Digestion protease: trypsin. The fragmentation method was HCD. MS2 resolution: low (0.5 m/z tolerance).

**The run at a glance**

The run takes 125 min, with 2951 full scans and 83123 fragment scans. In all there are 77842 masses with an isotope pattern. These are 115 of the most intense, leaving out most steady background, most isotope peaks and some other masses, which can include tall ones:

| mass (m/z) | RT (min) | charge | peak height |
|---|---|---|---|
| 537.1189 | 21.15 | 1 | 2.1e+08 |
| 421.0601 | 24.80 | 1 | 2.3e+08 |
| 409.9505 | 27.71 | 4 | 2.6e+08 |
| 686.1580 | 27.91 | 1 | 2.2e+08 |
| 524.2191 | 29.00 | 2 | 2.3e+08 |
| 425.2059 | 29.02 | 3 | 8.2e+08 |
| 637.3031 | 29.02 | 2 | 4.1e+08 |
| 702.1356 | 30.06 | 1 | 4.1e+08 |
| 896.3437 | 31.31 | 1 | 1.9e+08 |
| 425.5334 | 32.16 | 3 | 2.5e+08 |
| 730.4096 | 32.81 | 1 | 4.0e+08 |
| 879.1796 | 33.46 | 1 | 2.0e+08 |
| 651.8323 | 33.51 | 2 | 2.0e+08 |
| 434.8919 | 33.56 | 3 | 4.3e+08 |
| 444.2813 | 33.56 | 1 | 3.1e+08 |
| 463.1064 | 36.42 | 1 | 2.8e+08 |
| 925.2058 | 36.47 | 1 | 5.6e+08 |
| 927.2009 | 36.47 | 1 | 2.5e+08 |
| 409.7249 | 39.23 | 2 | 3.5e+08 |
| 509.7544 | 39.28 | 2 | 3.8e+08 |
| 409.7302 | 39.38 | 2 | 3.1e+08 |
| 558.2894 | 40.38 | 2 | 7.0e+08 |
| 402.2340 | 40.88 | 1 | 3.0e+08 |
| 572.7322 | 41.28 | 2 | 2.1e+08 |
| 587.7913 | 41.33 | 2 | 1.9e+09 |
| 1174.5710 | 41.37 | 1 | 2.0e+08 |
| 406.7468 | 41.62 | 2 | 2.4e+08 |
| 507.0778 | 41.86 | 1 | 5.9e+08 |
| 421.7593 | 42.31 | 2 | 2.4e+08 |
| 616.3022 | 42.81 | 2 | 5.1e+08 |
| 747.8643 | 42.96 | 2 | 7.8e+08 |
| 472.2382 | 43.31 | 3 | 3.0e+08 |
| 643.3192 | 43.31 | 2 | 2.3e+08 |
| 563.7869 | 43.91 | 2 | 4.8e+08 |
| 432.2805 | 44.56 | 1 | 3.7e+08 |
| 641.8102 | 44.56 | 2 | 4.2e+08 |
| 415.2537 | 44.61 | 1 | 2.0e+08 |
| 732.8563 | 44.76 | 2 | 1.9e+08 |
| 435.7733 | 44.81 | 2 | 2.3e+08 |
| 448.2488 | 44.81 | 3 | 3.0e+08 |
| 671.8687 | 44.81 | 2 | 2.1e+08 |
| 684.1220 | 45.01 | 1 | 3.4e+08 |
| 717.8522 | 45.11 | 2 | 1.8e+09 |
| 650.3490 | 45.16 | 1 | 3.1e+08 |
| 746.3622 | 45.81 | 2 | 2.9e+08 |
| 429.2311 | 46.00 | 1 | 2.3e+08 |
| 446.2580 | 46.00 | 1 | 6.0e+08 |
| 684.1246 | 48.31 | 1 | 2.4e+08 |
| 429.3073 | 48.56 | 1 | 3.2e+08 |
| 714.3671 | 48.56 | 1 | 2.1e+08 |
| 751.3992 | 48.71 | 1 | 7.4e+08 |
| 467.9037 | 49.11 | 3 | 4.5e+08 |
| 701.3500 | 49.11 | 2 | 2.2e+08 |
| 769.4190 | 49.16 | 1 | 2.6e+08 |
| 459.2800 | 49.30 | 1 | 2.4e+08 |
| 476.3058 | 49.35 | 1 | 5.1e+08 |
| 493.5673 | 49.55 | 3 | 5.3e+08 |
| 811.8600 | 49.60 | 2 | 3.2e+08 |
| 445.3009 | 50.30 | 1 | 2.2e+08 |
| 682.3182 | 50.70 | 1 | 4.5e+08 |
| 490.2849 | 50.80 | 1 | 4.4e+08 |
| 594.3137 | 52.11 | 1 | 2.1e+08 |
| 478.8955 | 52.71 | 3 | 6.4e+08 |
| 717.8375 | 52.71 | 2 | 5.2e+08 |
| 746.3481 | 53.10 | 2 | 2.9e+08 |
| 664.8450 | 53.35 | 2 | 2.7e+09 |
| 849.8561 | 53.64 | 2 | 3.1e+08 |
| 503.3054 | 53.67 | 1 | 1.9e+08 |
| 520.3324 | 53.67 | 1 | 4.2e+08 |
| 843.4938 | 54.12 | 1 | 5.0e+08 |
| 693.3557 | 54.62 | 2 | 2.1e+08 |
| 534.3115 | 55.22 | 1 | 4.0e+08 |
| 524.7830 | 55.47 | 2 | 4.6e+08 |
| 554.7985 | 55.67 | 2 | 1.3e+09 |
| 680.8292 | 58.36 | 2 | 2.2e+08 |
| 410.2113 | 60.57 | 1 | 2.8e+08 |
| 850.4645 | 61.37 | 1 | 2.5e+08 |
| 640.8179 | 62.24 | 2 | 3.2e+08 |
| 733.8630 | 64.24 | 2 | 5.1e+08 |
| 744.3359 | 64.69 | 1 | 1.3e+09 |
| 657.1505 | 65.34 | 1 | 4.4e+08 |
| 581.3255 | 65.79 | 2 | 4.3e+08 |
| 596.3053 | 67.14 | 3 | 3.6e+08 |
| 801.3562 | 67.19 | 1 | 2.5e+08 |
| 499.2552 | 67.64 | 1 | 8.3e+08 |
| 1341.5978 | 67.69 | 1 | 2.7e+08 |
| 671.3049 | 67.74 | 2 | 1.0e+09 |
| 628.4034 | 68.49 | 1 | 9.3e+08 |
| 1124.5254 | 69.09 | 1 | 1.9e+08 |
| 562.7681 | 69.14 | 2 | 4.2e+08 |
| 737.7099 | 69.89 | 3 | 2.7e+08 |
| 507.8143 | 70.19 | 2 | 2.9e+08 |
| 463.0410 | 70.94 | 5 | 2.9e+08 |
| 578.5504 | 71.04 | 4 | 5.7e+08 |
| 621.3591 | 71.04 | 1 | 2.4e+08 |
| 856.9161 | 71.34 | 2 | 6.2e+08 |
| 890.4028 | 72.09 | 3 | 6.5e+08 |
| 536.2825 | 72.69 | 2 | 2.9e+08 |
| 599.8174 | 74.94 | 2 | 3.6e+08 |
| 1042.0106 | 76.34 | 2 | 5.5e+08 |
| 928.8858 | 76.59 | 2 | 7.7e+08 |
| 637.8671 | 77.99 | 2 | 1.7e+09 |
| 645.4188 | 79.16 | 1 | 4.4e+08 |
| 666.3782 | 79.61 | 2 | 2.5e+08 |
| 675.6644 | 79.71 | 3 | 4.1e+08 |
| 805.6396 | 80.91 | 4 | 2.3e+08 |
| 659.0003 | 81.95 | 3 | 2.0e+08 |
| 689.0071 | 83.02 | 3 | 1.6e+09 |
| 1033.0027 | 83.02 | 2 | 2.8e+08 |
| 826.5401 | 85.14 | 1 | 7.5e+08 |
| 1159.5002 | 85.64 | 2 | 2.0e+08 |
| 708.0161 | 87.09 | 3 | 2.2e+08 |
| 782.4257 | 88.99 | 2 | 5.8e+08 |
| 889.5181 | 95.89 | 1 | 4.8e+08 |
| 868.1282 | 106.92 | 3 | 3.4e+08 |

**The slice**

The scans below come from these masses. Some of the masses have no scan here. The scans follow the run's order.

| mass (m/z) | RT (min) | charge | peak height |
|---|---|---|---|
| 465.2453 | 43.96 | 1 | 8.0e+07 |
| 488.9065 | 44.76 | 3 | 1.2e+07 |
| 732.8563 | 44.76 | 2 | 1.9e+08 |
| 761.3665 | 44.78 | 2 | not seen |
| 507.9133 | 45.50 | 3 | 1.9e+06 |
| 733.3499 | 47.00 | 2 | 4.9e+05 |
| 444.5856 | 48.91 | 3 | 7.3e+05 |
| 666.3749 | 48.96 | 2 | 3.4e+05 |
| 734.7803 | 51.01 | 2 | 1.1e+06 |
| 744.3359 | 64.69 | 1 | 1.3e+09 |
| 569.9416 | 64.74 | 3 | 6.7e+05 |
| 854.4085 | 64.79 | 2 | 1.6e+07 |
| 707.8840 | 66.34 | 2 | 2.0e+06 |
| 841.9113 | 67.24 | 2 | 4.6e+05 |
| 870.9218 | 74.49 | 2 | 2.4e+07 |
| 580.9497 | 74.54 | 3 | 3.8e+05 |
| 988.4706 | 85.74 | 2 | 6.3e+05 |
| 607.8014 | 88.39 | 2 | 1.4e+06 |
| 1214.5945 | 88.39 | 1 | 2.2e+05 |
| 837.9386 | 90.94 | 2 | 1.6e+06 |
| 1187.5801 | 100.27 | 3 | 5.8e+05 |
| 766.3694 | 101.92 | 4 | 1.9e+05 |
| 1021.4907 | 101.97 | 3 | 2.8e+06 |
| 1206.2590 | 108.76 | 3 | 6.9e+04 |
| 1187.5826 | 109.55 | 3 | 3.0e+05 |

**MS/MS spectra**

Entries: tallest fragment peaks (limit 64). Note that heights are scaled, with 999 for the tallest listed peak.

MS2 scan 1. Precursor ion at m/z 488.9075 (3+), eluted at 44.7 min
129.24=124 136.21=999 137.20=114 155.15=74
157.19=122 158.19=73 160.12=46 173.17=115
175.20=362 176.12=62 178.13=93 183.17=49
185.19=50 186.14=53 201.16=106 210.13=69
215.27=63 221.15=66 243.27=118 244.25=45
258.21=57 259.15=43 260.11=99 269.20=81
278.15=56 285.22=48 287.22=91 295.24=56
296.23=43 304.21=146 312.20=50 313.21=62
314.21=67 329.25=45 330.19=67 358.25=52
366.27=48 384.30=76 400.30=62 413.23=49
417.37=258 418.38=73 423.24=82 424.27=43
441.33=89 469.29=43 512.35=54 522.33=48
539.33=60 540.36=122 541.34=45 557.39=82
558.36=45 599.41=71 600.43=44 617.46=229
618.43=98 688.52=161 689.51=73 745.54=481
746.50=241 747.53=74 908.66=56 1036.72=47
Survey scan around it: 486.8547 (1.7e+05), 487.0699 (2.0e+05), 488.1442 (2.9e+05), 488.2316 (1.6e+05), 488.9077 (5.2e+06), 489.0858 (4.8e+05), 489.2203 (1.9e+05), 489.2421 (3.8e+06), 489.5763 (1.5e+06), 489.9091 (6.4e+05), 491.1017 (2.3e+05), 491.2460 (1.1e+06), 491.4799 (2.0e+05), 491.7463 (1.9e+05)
Marked peaks:
129.24	a2+
136.21	imm Y
157.19	b2+
175.20	y1+
287.22	y2-NH3+
304.21	y2+
358.25	b4+
400.30	y3-NH3+
417.37	y3+
418.38	y3+ 13C
469.29	b6-NH3+
539.33	b7-H2O+
540.36	b7-NH3+
541.34	b7-NH3+ 13C
557.39	b7+
599.41	y5-H2O+
617.46	y5+
618.43	y5+ 13C
688.52	y6+
689.51	y6+ 13C
745.54	y7+
746.50	y7+ 13C
908.66	y8+
1036.72	y10+
Ranking:
  VGSNAGAYGAEALER (confidence 99%)

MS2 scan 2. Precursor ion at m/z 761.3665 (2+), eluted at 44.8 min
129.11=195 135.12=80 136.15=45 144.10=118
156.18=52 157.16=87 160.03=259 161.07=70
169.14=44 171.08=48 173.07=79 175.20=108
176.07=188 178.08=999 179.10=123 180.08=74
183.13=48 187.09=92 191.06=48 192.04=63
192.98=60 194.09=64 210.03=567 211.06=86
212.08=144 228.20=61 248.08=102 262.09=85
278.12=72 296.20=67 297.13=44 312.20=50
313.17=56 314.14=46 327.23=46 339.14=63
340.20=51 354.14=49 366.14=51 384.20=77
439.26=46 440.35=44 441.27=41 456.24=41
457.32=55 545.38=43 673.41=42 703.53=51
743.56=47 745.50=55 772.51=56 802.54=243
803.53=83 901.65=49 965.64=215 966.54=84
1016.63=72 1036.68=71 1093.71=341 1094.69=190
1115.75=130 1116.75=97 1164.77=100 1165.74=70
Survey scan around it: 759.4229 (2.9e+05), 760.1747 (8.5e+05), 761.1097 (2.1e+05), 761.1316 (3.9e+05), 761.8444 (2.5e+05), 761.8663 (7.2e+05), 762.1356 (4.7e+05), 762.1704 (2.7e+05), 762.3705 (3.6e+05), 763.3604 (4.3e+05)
Against scan 1, the neutral mass is about 57.02 Da heavier. Recurring here: scan 1's b2+ and y1+. Shifted by that mass: that scan's y6+ to 745.50, y7+ to 802.54, y8+ to 965.64, y10+ to 1093.71.
Marked peaks:
129.11	a2+
157.16	b2+
175.20	y1+
457.32	y3-NH3+
545.38	y4+
703.53	b8-NH3+
745.50	y6+
802.54	y7+
803.53	y7+ 13C
965.64	y8+
966.54	y8+ 13C
1036.68	y9+
1093.71	y10+
1094.69	y10+ 13C
1164.77	y11+
1165.74	y11+ 13C
Ranking:
  VGSNAGAYGAEALE[Carbamidomethyl]R (confidence 70%)
  none of these (confidence 30%)

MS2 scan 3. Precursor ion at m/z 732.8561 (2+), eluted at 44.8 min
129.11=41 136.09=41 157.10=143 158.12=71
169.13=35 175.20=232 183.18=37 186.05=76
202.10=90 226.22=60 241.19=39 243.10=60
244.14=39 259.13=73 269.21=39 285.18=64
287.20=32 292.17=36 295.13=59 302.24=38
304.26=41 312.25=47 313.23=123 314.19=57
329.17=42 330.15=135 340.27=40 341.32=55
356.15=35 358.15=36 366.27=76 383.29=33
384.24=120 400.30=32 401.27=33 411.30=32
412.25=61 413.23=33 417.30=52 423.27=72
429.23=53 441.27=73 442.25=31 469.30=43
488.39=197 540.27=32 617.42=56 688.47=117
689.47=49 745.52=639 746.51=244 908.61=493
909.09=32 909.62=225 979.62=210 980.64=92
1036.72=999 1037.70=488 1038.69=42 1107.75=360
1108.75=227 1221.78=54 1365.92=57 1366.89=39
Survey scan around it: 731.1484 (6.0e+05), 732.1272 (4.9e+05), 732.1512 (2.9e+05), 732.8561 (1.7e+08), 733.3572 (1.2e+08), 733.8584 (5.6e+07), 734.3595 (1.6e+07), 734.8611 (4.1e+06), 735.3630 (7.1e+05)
The same neutral mass as scan 1, in a different charge state and at about the same time. Shared peaks include that scan's y1+, y2+, y3+, y5+, y6+, y7+, y8+ and y10+.
Marked peaks:
136.09	imm Y
157.10	b2+
175.20	y1+
226.22	b3-H2O+
287.20	y2-NH3+
304.26	y2+
330.15	a4+
340.27	b4-H2O+
341.32	b4-NH3+
358.15	b4+
400.30	y3-NH3+
401.27	a5+
411.30	b5-H2O+
412.25	b5-NH3+
417.30	y3+
429.23	b5+
469.30	b6-NH3+
488.39	y4+
540.27	b7-NH3+
617.42	y5+
688.47	y6+
689.47	y6+ 13C
745.52	y7+
746.51	y7+ 13C
908.61	y8+
979.62	y9+
980.64	y9+ 13C
1036.72	y10+
1037.70	y10+ 13C
1107.75	y11+
1108.75	y11+ 13C
1221.78	y12+
Ranking:
  VGSNAGAYGAEALER (confidence 99%)

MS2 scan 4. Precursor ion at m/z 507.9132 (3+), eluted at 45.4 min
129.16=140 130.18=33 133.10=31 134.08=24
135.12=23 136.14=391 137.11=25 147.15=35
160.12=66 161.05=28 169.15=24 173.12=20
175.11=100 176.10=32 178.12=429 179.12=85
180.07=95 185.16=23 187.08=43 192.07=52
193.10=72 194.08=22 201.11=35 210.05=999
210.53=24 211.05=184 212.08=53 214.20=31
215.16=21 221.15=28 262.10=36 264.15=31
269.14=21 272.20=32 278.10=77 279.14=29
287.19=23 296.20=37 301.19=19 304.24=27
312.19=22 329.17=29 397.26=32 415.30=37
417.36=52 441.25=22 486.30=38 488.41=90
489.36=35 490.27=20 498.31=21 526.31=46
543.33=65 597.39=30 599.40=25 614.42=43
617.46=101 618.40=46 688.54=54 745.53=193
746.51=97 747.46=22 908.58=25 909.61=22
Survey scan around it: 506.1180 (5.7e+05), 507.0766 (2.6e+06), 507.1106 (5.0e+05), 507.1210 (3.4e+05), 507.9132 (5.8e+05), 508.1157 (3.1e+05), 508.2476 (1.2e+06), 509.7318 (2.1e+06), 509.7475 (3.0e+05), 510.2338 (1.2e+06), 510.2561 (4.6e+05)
Compared with scan 1, the neutral mass is about 57.02 Da heavier. The peaks in common include that scan's y1+, y2+, y3+, y5+, y6+, y7+ and y8+. Moved by the same mass: scan 1's b2+ to 214.20, b4+ to 415.30, b7+ to 614.42.
Marked peaks:
129.16	a1+
136.14	imm Y
175.11	y1+
214.20	b2+
301.19	b3+
304.24	y2+
397.26	b4-H2O+
415.30	b4+
417.36	y3+
486.30	b5+
488.41	y4+
489.36	y4+ 13C
526.31	b6-NH3+
543.33	b6+
599.40	y5-H2O+
614.42	b7+
617.46	y5+
618.40	y5+ 13C
688.54	y6+
745.53	y7+
746.51	y7+ 13C
908.58	y8+
Ranking:
  [Carbamidomethyl]-VGSNAGAYGAEALER (confidence 75%)
  none of these (confidence 25%)

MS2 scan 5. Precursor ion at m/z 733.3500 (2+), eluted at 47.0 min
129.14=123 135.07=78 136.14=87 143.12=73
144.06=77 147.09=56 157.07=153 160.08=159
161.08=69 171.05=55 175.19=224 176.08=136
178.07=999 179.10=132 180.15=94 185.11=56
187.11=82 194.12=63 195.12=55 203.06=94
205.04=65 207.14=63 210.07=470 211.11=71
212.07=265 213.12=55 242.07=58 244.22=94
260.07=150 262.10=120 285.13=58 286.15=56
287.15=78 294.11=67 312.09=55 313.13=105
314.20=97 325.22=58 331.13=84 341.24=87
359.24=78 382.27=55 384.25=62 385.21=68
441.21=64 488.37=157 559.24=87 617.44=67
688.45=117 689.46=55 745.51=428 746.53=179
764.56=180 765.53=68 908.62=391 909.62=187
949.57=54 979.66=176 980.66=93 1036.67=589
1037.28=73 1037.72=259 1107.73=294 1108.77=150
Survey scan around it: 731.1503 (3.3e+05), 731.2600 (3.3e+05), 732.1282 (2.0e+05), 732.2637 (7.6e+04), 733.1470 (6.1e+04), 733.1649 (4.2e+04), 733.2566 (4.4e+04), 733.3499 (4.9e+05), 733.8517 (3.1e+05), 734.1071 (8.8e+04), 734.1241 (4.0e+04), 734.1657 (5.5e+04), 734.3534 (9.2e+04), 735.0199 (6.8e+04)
Relative to scan 1, this peptide measures about 0.98 Da heavier. Shared peaks include that scan's b2+, y1+, y5+, y6+, y7+, y8+ and y10+.
Marked peaks:
129.14	a2+
136.14	imm Y
157.07	b2+
175.19	y1+
244.22	b3+
287.15	y2-NH3+
331.13	a4+
341.24	b4-H2O+
359.24	b4+
488.37	y4+
617.44	y5+
688.45	y6+
689.46	y6+ 13C
745.51	y7+
746.53	y7+ 13C
908.62	y8+
909.62	y8+ 13C
979.66	y9+
980.66	y9+ 13C
1036.67	y10+
1107.73	y11+
1108.77	y11+ 13C
Ranking:
  VGSN[Deamidated]AGAYGAEALER (confidence 98%)

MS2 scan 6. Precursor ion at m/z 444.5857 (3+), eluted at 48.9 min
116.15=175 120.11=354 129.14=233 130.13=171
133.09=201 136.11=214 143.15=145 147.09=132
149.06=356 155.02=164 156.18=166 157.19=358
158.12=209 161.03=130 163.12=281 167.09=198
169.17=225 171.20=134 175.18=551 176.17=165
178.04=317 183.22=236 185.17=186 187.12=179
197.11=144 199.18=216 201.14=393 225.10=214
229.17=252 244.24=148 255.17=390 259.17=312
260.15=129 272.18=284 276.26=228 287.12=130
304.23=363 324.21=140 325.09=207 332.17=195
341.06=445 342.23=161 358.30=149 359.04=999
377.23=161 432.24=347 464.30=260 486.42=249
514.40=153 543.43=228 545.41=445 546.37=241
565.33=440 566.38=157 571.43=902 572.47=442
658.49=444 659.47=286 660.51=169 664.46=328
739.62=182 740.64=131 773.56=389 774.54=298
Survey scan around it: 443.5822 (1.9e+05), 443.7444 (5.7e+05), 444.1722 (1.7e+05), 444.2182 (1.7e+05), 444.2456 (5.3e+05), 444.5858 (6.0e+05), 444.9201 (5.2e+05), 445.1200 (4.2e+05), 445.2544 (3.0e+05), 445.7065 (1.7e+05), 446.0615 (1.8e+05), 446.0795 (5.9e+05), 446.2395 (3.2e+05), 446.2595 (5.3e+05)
Marked peaks:
120.11	imm F
129.14	a1+
157.19	y1-H2O+
175.18	y1+
201.14	b3++
276.26	y2+
304.23	b2+
377.23	y3+
464.30	y4+
514.40	b4+
543.43	a5+
565.33	y5+
566.38	y5+ 13C
571.43	b5+
572.47	b5+ 13C
664.46	y6+
Ranking:
  RFPLGPVTSTTR (confidence 99%)

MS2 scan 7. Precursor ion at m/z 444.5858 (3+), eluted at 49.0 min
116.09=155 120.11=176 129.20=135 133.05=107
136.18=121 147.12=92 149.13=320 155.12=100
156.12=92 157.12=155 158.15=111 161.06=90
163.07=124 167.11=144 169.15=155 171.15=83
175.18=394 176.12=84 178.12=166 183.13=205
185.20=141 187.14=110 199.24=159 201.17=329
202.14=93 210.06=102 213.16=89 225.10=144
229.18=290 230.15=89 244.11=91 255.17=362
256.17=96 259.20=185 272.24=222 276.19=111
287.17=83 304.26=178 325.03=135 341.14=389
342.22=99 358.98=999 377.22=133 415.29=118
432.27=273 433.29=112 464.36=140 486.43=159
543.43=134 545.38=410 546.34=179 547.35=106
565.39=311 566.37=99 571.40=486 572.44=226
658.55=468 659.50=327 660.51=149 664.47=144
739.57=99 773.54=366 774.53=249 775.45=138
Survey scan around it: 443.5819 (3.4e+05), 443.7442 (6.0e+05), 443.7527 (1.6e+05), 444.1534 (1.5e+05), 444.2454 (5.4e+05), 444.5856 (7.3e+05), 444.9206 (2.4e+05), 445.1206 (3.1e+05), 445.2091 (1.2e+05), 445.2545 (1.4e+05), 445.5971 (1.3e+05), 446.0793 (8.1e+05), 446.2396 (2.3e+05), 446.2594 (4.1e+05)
Same precursor as scan 6 and at about the same time. The peaks in common include that scan's b3++, b5+, y1+, y2+, y3+, y4+, y5+ and y6+.
Marked peaks:
120.11	imm F
129.20	a1+
157.12	y1-H2O+
175.18	y1+
201.17	b3++
276.19	y2+
287.17	b2-NH3+
304.26	b2+
377.22	y3+
464.36	y4+
565.39	y5+
566.37	y5+ 13C
571.40	b5+
572.44	b5+ 13C
664.47	y6+
Ranking:
  RFPLGPVTSTTR (confidence 99%)

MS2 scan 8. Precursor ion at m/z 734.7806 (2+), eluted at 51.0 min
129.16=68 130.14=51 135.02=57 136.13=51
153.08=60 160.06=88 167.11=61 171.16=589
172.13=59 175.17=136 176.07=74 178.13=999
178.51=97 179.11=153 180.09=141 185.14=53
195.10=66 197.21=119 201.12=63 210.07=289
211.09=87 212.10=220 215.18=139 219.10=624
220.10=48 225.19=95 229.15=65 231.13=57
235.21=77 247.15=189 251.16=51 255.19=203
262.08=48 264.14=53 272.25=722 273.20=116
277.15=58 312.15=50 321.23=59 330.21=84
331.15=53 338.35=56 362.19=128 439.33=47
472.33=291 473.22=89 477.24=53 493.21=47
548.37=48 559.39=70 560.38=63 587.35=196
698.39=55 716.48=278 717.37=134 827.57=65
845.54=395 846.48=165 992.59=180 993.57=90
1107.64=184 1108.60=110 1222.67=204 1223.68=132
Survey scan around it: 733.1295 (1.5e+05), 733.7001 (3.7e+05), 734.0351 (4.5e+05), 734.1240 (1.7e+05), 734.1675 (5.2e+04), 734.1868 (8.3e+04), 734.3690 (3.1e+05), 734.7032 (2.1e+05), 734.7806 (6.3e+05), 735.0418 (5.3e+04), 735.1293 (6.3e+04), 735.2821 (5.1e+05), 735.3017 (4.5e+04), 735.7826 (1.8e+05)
Marked peaks:
175.17	y1+
219.10	a2+
229.15	b2-H2O+
247.15	b2+
255.19	y2-NH3+
272.25	y2+
362.19	b3+
472.33	y4+
473.22	y4+ 13C
477.24	b4+
587.35	y5+
698.39	y6-H2O+
716.48	y6+
717.37	y6+ 13C
827.57	y7-H2O+
845.54	y7+
846.48	y7+ 13C
992.59	y8+
993.57	y8+ 13C
1107.64	y9+
1108.60	y9+ 13C
1222.67	y10+
1223.68	y10+ 13C
Ranking:
  DMDDFEEDAEPR (confidence 99%)

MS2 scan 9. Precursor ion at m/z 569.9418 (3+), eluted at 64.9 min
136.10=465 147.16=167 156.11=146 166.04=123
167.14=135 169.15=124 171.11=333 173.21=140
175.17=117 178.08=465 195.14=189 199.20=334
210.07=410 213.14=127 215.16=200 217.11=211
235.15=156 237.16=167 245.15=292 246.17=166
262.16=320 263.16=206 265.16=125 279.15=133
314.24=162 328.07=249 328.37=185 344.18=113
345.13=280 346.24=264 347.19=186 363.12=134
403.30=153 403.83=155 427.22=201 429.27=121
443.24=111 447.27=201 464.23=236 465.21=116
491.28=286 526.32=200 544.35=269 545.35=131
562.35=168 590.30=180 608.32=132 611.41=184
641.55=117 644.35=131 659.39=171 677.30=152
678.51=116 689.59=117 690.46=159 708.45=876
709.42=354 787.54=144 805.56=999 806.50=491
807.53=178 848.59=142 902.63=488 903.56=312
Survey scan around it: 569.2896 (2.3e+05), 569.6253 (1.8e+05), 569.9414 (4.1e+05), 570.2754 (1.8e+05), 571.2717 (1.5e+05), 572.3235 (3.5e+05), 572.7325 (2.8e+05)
Marked peaks:
136.10	imm Y
147.16	y1+
171.11	a2+
199.20	b2+
262.16	y2+
314.24	b3+
403.30	y7++
447.27	y4-NH3+
464.23	y4+
526.32	b5-H2O+
544.35	b5+
545.35	b5+ 13C
611.41	y5+
708.45	y6+
709.42	y6+ 13C
902.63	y8+
Ranking:
  VVDETYVPPPFSDDK (confidence 99%)

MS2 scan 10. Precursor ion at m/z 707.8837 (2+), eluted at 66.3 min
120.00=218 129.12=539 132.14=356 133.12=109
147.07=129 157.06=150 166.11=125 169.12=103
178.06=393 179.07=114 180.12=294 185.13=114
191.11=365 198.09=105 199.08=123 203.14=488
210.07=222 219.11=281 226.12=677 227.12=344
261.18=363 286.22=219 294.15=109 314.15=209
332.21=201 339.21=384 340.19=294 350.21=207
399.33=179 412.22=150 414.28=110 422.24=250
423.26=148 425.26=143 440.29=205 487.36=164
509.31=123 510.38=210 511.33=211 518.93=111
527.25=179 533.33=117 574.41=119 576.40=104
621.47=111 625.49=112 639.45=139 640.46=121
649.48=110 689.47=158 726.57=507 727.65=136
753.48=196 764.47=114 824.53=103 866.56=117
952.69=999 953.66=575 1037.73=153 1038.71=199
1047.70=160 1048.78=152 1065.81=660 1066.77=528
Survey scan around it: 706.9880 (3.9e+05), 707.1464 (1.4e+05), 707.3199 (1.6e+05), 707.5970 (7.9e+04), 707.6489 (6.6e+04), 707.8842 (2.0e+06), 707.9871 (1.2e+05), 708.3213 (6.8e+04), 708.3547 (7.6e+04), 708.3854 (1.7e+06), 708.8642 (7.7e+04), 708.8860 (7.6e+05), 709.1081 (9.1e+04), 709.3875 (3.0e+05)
Marked peaks:
132.14	y1+
185.13	y2-H2O+
203.14	y2+
332.21	y3-H2O+
350.21	y3+
425.26	b4+
510.38	a5+
574.41	y5-H2O+
621.47	b6-H2O+
639.45	b6+
689.47	y6+
726.57	b7+
727.65	b7+ 13C
952.69	b9+
953.66	b9+ 13C
1047.70	b10-H2O+
1065.81	b10+
1066.77	b10+ 13C
Ranking:
  KAPQLTSPELM[Oxidation]AL (confidence 99%)

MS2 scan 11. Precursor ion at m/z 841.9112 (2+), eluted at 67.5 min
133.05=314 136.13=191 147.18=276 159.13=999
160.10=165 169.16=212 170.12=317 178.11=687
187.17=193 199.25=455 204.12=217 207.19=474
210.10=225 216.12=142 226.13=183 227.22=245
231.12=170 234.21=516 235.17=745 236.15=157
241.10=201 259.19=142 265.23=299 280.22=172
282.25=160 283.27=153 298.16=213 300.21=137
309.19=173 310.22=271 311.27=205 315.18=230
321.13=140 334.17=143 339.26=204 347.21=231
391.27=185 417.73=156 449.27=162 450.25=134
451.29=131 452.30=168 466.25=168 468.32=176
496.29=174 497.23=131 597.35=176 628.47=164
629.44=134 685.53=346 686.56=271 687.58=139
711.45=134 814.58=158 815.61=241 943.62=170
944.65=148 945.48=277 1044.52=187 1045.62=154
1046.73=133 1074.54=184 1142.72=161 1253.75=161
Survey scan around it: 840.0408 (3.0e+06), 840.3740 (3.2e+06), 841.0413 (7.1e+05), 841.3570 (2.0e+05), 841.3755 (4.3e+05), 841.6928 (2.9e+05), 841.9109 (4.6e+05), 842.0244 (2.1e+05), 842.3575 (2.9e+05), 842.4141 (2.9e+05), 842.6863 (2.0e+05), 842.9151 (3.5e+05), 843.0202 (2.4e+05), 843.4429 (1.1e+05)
Marked peaks:
136.13	imm Y
147.18	y1+
159.13	imm W
199.25	a2+
227.22	b2+
310.22	y2+
496.29	y3+
597.35	y4+
711.45	y5+
1142.72	y9+
Ranking:
  IIWQNSTENTWYK (confidence 80%)
  none of these (confidence 20%)

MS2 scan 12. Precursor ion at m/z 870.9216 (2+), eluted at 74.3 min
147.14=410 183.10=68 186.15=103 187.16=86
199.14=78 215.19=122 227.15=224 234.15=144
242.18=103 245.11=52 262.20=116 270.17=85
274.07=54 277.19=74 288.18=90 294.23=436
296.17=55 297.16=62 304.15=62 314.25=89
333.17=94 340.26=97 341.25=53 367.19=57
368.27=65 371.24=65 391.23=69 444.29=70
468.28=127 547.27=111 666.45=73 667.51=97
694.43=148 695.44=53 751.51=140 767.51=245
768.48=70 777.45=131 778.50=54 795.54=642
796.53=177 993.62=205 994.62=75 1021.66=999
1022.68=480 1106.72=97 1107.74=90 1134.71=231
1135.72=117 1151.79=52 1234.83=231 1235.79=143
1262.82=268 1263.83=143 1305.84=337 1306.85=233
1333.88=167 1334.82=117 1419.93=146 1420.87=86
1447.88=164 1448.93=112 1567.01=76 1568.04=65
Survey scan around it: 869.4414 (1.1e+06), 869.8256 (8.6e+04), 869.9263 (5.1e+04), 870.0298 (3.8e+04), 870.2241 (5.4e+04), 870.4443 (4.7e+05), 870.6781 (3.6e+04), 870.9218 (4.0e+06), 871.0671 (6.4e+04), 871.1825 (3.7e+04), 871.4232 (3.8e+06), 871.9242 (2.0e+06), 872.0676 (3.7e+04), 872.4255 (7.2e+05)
Marked peaks:
147.14	y1+
277.19	y2-NH3+
294.23	y2+
391.23	y3-NH3+
547.27	b5+
666.45	a6+
667.51	b12++
694.43	b6+
695.44	b6+ 13C
767.51	a7+
777.45	b7-H2O+
795.54	b7+
796.53	b7+ 13C
993.62	a9+
1021.66	b9+
1022.68	b9+ 13C
1106.72	a10+
1134.71	b10+
1135.72	b10+ 13C
1262.82	b11+
1263.83	b11+ 13C
1305.84	a12+ or y11-H2O+
1333.88	b12+
1334.82	b12+ 13C
1447.88	b13+
1448.93	b13+ 13C
Ranking:
  RFGGEFTPELQANFQ (confidence 99%)

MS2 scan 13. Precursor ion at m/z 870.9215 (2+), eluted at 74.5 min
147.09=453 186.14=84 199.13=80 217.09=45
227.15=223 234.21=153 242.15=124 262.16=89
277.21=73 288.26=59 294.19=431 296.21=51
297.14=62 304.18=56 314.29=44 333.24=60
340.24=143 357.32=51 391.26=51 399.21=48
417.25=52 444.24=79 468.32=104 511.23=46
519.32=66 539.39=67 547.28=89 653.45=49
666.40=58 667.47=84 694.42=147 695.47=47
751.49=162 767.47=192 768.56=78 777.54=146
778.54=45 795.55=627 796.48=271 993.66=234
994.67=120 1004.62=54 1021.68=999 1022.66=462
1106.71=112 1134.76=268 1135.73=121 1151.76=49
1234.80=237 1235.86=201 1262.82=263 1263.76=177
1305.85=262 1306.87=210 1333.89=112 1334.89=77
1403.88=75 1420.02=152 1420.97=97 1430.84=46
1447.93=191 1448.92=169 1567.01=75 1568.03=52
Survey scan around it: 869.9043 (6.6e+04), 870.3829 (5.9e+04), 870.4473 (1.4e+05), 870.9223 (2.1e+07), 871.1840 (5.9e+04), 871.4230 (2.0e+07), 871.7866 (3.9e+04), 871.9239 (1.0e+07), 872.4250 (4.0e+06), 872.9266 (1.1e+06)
The same precursor as scan 12 and at about the same time. Shared peaks include scan 12's b9+, b10+, b11+, b12+, b12++, b13+, y1+ and y2+.
Marked peaks:
147.09	y1+
277.21	y2-NH3+
294.19	y2+
304.18	b2+
333.24	a3+
391.26	y3-NH3+
519.32	a5+
547.28	b5+
666.40	a6+
667.47	b12++
694.42	b6+
695.47	b6+ 13C
767.47	a7+
777.54	b7-H2O+
795.55	b7+
796.48	b7+ 13C
993.66	a9+
1004.62	b9-NH3+
1021.68	b9+
1022.66	b9+ 13C
1106.71	a10+
1134.76	b10+
1135.73	b10+ 13C
1234.80	a11+
1262.82	b11+
1263.76	b11+ 13C
1305.85	y11-H2O+ or a12+
1333.89	b12+
1334.89	b12+ 13C
1430.84	b13-NH3+
1447.93	b13+
1448.92	b13+ 13C
Ranking:
  RFGGEFTPELQANFQ (confidence 99%)

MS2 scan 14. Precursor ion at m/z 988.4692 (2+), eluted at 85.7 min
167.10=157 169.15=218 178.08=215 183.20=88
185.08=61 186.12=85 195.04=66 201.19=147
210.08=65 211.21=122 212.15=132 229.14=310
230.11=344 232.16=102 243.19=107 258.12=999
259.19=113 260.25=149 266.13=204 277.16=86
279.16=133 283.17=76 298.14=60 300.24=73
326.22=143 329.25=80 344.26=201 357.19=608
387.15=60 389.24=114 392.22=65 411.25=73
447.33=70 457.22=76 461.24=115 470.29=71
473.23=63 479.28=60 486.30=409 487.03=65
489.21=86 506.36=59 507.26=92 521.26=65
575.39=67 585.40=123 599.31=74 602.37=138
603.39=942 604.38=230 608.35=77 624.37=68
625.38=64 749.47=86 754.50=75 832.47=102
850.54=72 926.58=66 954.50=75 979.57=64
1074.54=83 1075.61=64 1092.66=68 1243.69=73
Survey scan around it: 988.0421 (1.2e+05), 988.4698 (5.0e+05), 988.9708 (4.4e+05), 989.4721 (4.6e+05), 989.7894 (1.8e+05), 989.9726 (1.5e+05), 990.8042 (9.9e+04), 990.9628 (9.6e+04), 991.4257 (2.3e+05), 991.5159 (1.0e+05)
Marked peaks:
201.19	a2+
211.21	b2-H2O+
229.14	b2+
326.22	b3-H2O+
344.26	b3+
479.28	a4+
489.21	b4-H2O+
506.36	y4+
507.26	b4+
585.40	y5-H2O+
602.37	b5-H2O+
603.39	y5+
604.38	y5+ 13C
749.47	b6+
832.47	b7-H2O+
850.54	b7+
979.57	prec-H2O++
1074.54	b9-H2O+
1092.66	b9+
1243.69	b11-NH3+
Ranking:
  EVDYLETQNPALPC[Carbamidomethyl]VEV (confidence 99%)

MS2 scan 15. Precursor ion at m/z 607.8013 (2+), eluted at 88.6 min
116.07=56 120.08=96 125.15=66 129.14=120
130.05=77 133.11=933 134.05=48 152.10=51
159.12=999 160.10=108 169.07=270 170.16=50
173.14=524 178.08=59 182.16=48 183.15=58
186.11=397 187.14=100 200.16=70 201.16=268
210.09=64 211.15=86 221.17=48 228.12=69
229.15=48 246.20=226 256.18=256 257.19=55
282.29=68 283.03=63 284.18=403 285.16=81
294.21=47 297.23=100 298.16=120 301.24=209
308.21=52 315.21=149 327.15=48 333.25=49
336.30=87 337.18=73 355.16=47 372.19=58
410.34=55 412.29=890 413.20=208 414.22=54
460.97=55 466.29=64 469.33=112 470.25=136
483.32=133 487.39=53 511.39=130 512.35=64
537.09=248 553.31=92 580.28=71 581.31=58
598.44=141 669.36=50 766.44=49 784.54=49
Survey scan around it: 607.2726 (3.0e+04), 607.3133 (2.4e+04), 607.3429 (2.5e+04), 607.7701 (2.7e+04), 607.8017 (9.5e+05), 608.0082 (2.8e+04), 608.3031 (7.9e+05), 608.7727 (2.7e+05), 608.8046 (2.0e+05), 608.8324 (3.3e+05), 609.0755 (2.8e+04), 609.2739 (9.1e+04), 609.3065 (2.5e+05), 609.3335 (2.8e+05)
Marked peaks:
116.07	y1-NH3+
133.11	y1+
159.12	imm W
169.07	b2-NH3+
186.11	b2+
228.12	y2-H2O+
246.20	y2+
315.21	y3-H2O+
333.25	y3+
355.16	b3-NH3+
372.19	b3+
469.33	b4+
766.44	b6-NH3+
Ranking:
  GQWPWQVSIN (confidence 99%)

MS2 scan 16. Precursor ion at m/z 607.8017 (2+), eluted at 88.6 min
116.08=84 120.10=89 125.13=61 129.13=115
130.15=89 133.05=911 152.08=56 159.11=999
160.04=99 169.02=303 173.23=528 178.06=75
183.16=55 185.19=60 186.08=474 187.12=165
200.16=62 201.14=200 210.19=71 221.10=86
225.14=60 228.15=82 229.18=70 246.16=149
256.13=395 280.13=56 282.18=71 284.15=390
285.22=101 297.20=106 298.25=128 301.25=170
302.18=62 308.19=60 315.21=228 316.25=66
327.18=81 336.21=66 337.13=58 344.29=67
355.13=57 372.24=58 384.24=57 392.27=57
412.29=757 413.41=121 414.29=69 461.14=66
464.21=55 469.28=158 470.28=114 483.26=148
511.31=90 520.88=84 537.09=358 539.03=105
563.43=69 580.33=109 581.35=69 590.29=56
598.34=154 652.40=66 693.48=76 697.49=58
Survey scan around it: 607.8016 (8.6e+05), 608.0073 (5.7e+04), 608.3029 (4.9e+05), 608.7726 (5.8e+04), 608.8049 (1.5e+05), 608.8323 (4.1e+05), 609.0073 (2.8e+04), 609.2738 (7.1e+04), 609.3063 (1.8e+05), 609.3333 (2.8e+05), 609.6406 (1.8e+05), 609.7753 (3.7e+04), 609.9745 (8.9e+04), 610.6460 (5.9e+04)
The same precursor as scan 15 and at about the same time. Shared peaks include that scan's b2+, b3+, b4+, y1+ and y2+.
Marked peaks:
116.08	y1-NH3+
133.05	y1+
159.11	imm W
169.02	b2-NH3+
186.08	b2+
228.15	y2-H2O+
246.16	y2+
315.21	y3-H2O+
344.29	a3+
355.13	b3-NH3+
372.24	b3+
469.28	b4+
Ranking:
  GQWPWQVSIN (confidence 99%)

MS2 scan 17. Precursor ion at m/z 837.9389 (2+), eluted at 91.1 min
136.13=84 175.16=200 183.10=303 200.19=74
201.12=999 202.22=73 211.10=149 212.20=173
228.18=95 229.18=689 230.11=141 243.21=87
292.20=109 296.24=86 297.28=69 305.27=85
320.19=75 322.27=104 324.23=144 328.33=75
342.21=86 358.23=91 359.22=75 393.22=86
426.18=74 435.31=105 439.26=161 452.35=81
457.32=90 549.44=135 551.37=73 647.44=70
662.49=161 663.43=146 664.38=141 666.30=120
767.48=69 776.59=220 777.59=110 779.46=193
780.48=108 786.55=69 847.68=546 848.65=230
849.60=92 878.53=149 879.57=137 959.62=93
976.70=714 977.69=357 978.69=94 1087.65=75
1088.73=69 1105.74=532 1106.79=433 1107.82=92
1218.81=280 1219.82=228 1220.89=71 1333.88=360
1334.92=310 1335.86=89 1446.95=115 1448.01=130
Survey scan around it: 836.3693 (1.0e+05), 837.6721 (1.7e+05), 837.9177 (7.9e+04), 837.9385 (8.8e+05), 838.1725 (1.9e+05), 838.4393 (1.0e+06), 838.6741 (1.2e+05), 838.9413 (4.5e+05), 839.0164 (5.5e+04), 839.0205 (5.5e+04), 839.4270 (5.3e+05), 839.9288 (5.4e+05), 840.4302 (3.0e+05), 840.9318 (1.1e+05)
Marked peaks:
201.12	a2+
211.10	b2-H2O+ or y2-H2O+
229.18	b2+ or y2+
342.21	y3+
452.35	b4-H2O+
457.32	y4+
959.62	y9-H2O+
977.69	y9+
978.69	y9+ 13C
1218.81	b11+
1219.82	b11+ 13C
1333.88	b12+
1334.92	b12+ 13C
1446.95	y13+ or b13+
Ranking:
  LDKLNNQSFGTDLPL (confidence 75%)
  none of these (confidence 25%)

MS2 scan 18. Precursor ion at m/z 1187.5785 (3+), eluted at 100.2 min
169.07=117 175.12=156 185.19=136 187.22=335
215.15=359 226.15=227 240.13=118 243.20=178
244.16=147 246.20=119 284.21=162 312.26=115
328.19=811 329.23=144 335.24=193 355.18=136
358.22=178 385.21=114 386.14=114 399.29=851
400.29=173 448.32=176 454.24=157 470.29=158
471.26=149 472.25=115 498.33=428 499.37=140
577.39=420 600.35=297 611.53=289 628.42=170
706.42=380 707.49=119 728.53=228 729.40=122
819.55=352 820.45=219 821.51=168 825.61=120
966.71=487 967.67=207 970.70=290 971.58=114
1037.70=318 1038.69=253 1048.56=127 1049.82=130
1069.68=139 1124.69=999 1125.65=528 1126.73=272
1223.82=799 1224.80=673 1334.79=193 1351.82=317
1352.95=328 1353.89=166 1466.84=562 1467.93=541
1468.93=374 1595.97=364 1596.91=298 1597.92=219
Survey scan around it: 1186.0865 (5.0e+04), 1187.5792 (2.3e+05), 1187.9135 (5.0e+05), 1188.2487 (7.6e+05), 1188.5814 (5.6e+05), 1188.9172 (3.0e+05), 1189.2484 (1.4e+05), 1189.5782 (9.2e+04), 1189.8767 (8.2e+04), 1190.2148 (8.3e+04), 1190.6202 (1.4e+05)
Marked peaks:
175.12	y1+
187.22	a2+
215.15	b2+
328.19	b3+
335.24	y2+
399.29	b4+
400.29	b4+ 13C
448.32	y3+
498.33	b5+
499.37	b5+ 13C
577.39	y4+
611.53	b6+
706.42	y5+
707.49	y5+ 13C
819.55	y6+
820.45	y6+ 13C
966.71	y7+
967.67	y7+ 13C
1037.70	y8+
1038.69	y8+ 13C
1049.82	b10-NH3+
1124.69	y9+
1125.65	y9+ 13C
1223.82	y10+
1224.80	y10+ 13C
1334.79	y11-NH3+
1351.82	y11+
1352.95	y11+ 13C
1466.84	y12+
1595.97	y13+
1596.91	y13+ 13C
Ranking:
  DVLAVIEKPTGSEQPAGC[Carbamidomethyl]LEN[Deamidated]QVSAFLEEIC[Carbamidomethyl]R (confidence 75%)
  DVLAVIEKPTGSEQPAGC[Carbamidomethyl]LENQ[Deamidated]VSAFLEEIC[Carbamidomethyl]R (confidence 20%)

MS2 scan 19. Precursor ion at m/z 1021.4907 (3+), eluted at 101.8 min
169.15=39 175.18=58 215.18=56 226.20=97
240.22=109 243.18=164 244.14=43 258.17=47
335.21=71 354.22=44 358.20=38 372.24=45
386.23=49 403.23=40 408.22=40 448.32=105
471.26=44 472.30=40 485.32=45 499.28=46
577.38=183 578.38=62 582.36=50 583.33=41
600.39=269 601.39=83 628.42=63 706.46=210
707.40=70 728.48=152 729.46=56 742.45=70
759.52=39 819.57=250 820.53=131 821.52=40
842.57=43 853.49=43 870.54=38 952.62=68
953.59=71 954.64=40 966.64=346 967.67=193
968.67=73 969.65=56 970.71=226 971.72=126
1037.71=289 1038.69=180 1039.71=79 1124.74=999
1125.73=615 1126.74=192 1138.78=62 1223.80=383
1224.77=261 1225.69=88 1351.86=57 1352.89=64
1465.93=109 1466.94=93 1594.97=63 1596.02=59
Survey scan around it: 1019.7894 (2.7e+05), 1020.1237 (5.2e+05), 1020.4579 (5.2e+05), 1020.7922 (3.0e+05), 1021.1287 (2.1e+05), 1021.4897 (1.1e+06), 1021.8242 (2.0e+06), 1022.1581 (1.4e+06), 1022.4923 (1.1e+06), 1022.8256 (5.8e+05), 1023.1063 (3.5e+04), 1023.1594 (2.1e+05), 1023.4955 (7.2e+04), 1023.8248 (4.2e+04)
Marked peaks:
175.18	y1+
243.18	b2+
335.21	y2+
448.32	y3+
577.38	y4+
578.38	y4+ 13C
706.46	y5+
707.40	y5+ 13C
819.57	y6+
820.53	y6+ 13C
842.57	b8+
952.62	b9-H2O+
953.59	b9-NH3+
954.64	b9-NH3+ 13C
966.64	y7+
967.67	y7+ 13C
970.71	b9+
971.72	b9+ 13C
1037.71	y8+
1038.69	y8+ 13C
1124.74	y9+
1125.73	y9+ 13C
1138.78	b11+
1223.80	y10+
1224.77	y10+ 13C
1351.86	y11+
1465.93	y12+
1466.94	y12+ 13C
1594.97	y13+
1596.02	y13+ 13C
Ranking:
  IEKPTGSEQPAGC[Carbamidomethyl]LENQVSAFLEEIC[Carbamidomethyl]R (confidence 99%)

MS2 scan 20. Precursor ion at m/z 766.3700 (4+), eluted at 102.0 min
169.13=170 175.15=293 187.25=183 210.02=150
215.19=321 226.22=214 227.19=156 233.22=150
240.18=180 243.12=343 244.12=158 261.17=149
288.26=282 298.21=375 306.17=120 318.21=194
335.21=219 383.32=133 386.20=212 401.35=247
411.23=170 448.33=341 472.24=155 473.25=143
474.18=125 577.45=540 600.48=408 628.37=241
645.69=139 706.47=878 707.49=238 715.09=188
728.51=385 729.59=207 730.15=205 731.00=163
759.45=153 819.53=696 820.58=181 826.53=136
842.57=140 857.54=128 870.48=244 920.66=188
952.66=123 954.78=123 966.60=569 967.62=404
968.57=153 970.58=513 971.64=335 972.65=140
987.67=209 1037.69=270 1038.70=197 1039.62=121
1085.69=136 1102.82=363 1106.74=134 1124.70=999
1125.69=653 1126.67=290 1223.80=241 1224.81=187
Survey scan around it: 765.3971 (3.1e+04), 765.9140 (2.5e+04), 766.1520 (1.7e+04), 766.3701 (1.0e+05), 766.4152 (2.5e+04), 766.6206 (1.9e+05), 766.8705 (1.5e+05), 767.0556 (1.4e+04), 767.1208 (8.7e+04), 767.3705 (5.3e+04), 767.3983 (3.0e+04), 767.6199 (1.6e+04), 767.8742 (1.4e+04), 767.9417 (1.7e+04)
The same neutral mass as scan 19, at another charge and at about the same time. The peaks in common include that scan's y3+, y4+, y5+, y6+, y7+, y8+, y9+ and y10+.
Marked peaks:
175.15	y1+
215.19	a2+
243.12	b2+
318.21	y2-NH3+
335.21	y2+
448.33	y3+
577.45	y4+
706.47	y5+
707.49	y5+ 13C
819.53	y6+
820.58	y6+ 13C
842.57	b8+
920.66	b17++
952.66	b9-H2O+
966.60	y7+
967.62	y7+ 13C
970.58	b9+
971.64	b9+ 13C
1037.69	y8+
1038.70	y8+ 13C
1124.70	y9+
1125.69	y9+ 13C
1223.80	y10+
1224.81	y10+ 13C
Ranking:
  IEKPTGSEQPAGC[Carbamidomethyl]LENQVSAFLEEIC[Carbamidomethyl]R (confidence 99%)

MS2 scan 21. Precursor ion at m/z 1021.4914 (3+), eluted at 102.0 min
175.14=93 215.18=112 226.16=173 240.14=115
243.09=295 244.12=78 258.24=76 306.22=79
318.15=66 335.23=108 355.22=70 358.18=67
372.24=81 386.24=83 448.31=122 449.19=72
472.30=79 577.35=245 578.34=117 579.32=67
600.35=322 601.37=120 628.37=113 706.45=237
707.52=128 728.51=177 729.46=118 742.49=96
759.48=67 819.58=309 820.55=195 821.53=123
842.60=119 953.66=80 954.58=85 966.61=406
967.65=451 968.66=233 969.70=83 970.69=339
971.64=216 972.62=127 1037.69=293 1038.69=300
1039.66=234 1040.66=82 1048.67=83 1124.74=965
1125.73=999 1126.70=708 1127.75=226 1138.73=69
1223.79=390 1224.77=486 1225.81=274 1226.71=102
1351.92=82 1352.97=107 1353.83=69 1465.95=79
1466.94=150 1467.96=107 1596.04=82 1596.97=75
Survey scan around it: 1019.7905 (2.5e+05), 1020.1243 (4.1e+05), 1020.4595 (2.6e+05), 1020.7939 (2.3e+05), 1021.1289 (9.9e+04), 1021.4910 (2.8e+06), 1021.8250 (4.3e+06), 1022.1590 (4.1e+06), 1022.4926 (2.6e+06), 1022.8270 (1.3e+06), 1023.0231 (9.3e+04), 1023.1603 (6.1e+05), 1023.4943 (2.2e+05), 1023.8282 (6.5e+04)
The same neutral mass as scan 20, at another charge and at about the same time. The peaks in common include scan 20's y3+, y4+, y5+, y6+, y7+, y8+, y9+ and y10+.
Marked peaks:
175.14	y1+
318.15	y2-NH3+
335.23	y2+
448.31	y3+
577.35	y4+
578.34	y4+ 13C
706.45	y5+
707.52	y5+ 13C
819.58	y6+
820.55	y6+ 13C
842.60	b8+
953.66	b9-NH3+
966.61	y7+
970.69	b9+
971.64	b9+ 13C
1037.69	y8+
1124.74	y9+
1138.73	b11+
1223.79	y10+
1351.92	y11+
1465.95	y12+
Ranking:
  IEKPTGSEQPAGC[Carbamidomethyl]LENQVSAFLEEIC[Carbamidomethyl]R (confidence 99%)

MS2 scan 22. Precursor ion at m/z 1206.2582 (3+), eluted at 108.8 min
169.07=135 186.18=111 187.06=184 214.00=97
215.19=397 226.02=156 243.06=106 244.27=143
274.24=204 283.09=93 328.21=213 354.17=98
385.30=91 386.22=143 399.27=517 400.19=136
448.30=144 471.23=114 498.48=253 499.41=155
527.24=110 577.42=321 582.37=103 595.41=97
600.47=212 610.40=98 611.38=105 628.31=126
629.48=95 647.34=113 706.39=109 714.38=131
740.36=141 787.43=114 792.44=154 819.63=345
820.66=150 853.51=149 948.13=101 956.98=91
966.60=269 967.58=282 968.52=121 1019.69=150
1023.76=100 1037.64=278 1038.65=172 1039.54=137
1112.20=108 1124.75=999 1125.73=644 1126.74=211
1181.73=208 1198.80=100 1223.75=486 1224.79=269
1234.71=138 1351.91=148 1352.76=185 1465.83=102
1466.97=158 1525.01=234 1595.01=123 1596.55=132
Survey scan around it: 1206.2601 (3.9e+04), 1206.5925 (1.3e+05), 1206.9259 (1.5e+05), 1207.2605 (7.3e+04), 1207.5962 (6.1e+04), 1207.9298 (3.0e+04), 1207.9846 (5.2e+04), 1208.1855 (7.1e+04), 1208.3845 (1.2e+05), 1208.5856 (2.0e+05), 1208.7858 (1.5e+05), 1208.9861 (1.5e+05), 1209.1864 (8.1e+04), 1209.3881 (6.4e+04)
Marked peaks:
215.19	b2+
328.21	b3+
399.27	b4+
400.19	b4+ 13C
448.30	y3+
498.48	b5+
577.42	y4+
611.38	b6+
706.39	y5+
740.36	b7+
819.63	y6+
820.66	y6+ 13C
966.60	y7+
1019.69	y8-H2O+
1037.64	y8+
1038.65	y8+ 13C
1124.75	y9+
1125.73	y9+ 13C
1223.75	y10+
1224.79	y10+ 13C
1351.91	y11+
1465.83	y12+
1525.01	b14+
1595.01	y13+
Ranking:
  DVLAVIEKPTGSE[Carbamidomethyl]QPAGC[Carbamidomethyl]LENQVSAFLEEIC[Carbamidomethyl]R (confidence 45%)
  DVLAVIEK[Carbamidomethyl]PTGSEQPAGC[Carbamidomethyl]LENQVSAFLEEIC[Carbamidomethyl]R (confidence 15%)
  DVLAVIE[Carbamidomethyl]KPTGSEQPAGC[Carbamidomethyl]LENQVSAFLEEIC[Carbamidomethyl]R (confidence 5%)
  none of these (confidence 35%)

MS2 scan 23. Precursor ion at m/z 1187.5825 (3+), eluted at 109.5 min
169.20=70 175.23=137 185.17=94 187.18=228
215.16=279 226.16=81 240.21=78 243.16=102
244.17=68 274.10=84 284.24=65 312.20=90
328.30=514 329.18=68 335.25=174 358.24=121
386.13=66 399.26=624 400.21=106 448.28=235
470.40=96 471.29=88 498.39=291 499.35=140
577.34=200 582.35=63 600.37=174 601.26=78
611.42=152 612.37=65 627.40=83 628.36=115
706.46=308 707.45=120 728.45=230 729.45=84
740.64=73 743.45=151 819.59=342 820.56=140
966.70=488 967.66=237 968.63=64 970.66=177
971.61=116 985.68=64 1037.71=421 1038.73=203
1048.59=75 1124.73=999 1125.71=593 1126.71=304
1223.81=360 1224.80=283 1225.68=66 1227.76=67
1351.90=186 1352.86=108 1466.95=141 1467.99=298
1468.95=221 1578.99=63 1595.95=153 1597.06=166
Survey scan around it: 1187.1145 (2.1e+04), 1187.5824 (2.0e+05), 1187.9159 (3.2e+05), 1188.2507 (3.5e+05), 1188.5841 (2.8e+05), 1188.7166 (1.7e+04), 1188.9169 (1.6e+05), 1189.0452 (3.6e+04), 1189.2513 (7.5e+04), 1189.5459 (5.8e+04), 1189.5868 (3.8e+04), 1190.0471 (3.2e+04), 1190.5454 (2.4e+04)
Relative to scan 21, this peptide measures about 498.27 Da heavier. Recurring here: that scan's y4+, y5+, y6+, y7+, y8+, y9+, y10+ and y11+.
Marked peaks:
175.23	y1+
187.18	a2+
215.16	b2+
328.30	b3+
335.25	y2+
399.26	b4+
400.21	b4+ 13C
448.28	y3+
470.40	a5+
498.39	b5+
577.34	y4+
611.42	b6+
612.37	b6+ 13C
706.46	y5+
707.45	y5+ 13C
740.64	b7+
819.59	y6+
820.56	y6+ 13C
966.70	y7+
967.66	y7+ 13C
1037.71	y8+
1038.73	y8+ 13C
1124.73	y9+
1125.71	y9+ 13C
1223.81	y10+
1224.80	y10+ 13C
1351.90	y11+
1352.86	y11+ 13C
1466.95	y12+
1467.99	b14+
1468.95	b14+ 13C
1578.99	y13-NH3+
1595.95	y13+
1597.06	y13+ 13C
Ranking:
  DVLAVIEKPTGSEQPAGC[Carbamidomethyl]LEN[Deamidated]QVSAFLEEIC[Carbamidomethyl]R (confidence 60%)
  DVLAVIEKPTGSEQPAGC[Carbamidomethyl]LENQ[Deamidated]VSAFLEEIC[Carbamidomethyl]R (confidence 30%)

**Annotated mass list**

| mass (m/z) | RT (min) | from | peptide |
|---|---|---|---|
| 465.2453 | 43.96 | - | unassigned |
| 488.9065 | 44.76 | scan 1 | VGSNAGAYGAEALER |
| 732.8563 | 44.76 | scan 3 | VGSNAGAYGAEALER |
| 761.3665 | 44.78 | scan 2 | VGSNAGAYGAEALE[Carbamidomethyl]R (uncertain) |
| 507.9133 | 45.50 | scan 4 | [Carbamidomethyl]-VGSNAGAYGAEALER (uncertain) |
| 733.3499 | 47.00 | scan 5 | VGSN[Deamidated]AGAYGAEALER |
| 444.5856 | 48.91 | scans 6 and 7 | RFPLGPVTSTTR |
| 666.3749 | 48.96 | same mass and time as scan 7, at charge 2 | RFPLGPVTSTTR |
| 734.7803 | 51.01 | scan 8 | DMDDFEEDAEPR |
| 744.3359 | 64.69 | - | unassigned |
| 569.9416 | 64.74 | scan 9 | VVDETYVPPPFSDDK |
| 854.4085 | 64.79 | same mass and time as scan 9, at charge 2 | VVDETYVPPPFSDDK |
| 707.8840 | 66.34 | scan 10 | KAPQLTSPELM[Oxidation]AL |
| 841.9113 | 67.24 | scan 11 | IIWQNSTENTWYK (uncertain) |
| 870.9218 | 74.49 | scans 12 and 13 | RFGGEFTPELQANFQ |
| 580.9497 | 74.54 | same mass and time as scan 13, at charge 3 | RFGGEFTPELQANFQ |
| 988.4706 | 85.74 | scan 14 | EVDYLETQNPALPC[Carbamidomethyl]VEV |
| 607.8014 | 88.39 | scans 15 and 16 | GQWPWQVSIN |
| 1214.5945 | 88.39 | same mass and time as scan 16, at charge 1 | GQWPWQVSIN |
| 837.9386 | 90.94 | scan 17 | LDKLNNQSFGTDLPL (uncertain) |
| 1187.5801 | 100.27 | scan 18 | DVLAVIEKPTGSEQPAGC[Carbamidomethyl]LEN[Deamidated]QVSAFLEEIC[Carbamidomethyl]R (site uncertain) |
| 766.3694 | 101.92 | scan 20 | IEKPTGSEQPAGC[Carbamidomethyl]LENQVSAFLEEIC[Carbamidomethyl]R |
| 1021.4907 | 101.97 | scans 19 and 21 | IEKPTGSEQPAGC[Carbamidomethyl]LENQVSAFLEEIC[Carbamidomethyl]R |
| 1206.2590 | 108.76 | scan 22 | DVLAVIEKPTGSE[Carbamidomethyl]QPAGC[Carbamidomethyl]LENQVSAFLEEIC[Carbamidomethyl]R (only a guess) |
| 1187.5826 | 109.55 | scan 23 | DVLAVIEKPTGSEQPAGC[Carbamidomethyl]LEN[Deamidated]QVSAFLEEIC[Carbamidomethyl]R (site uncertain) |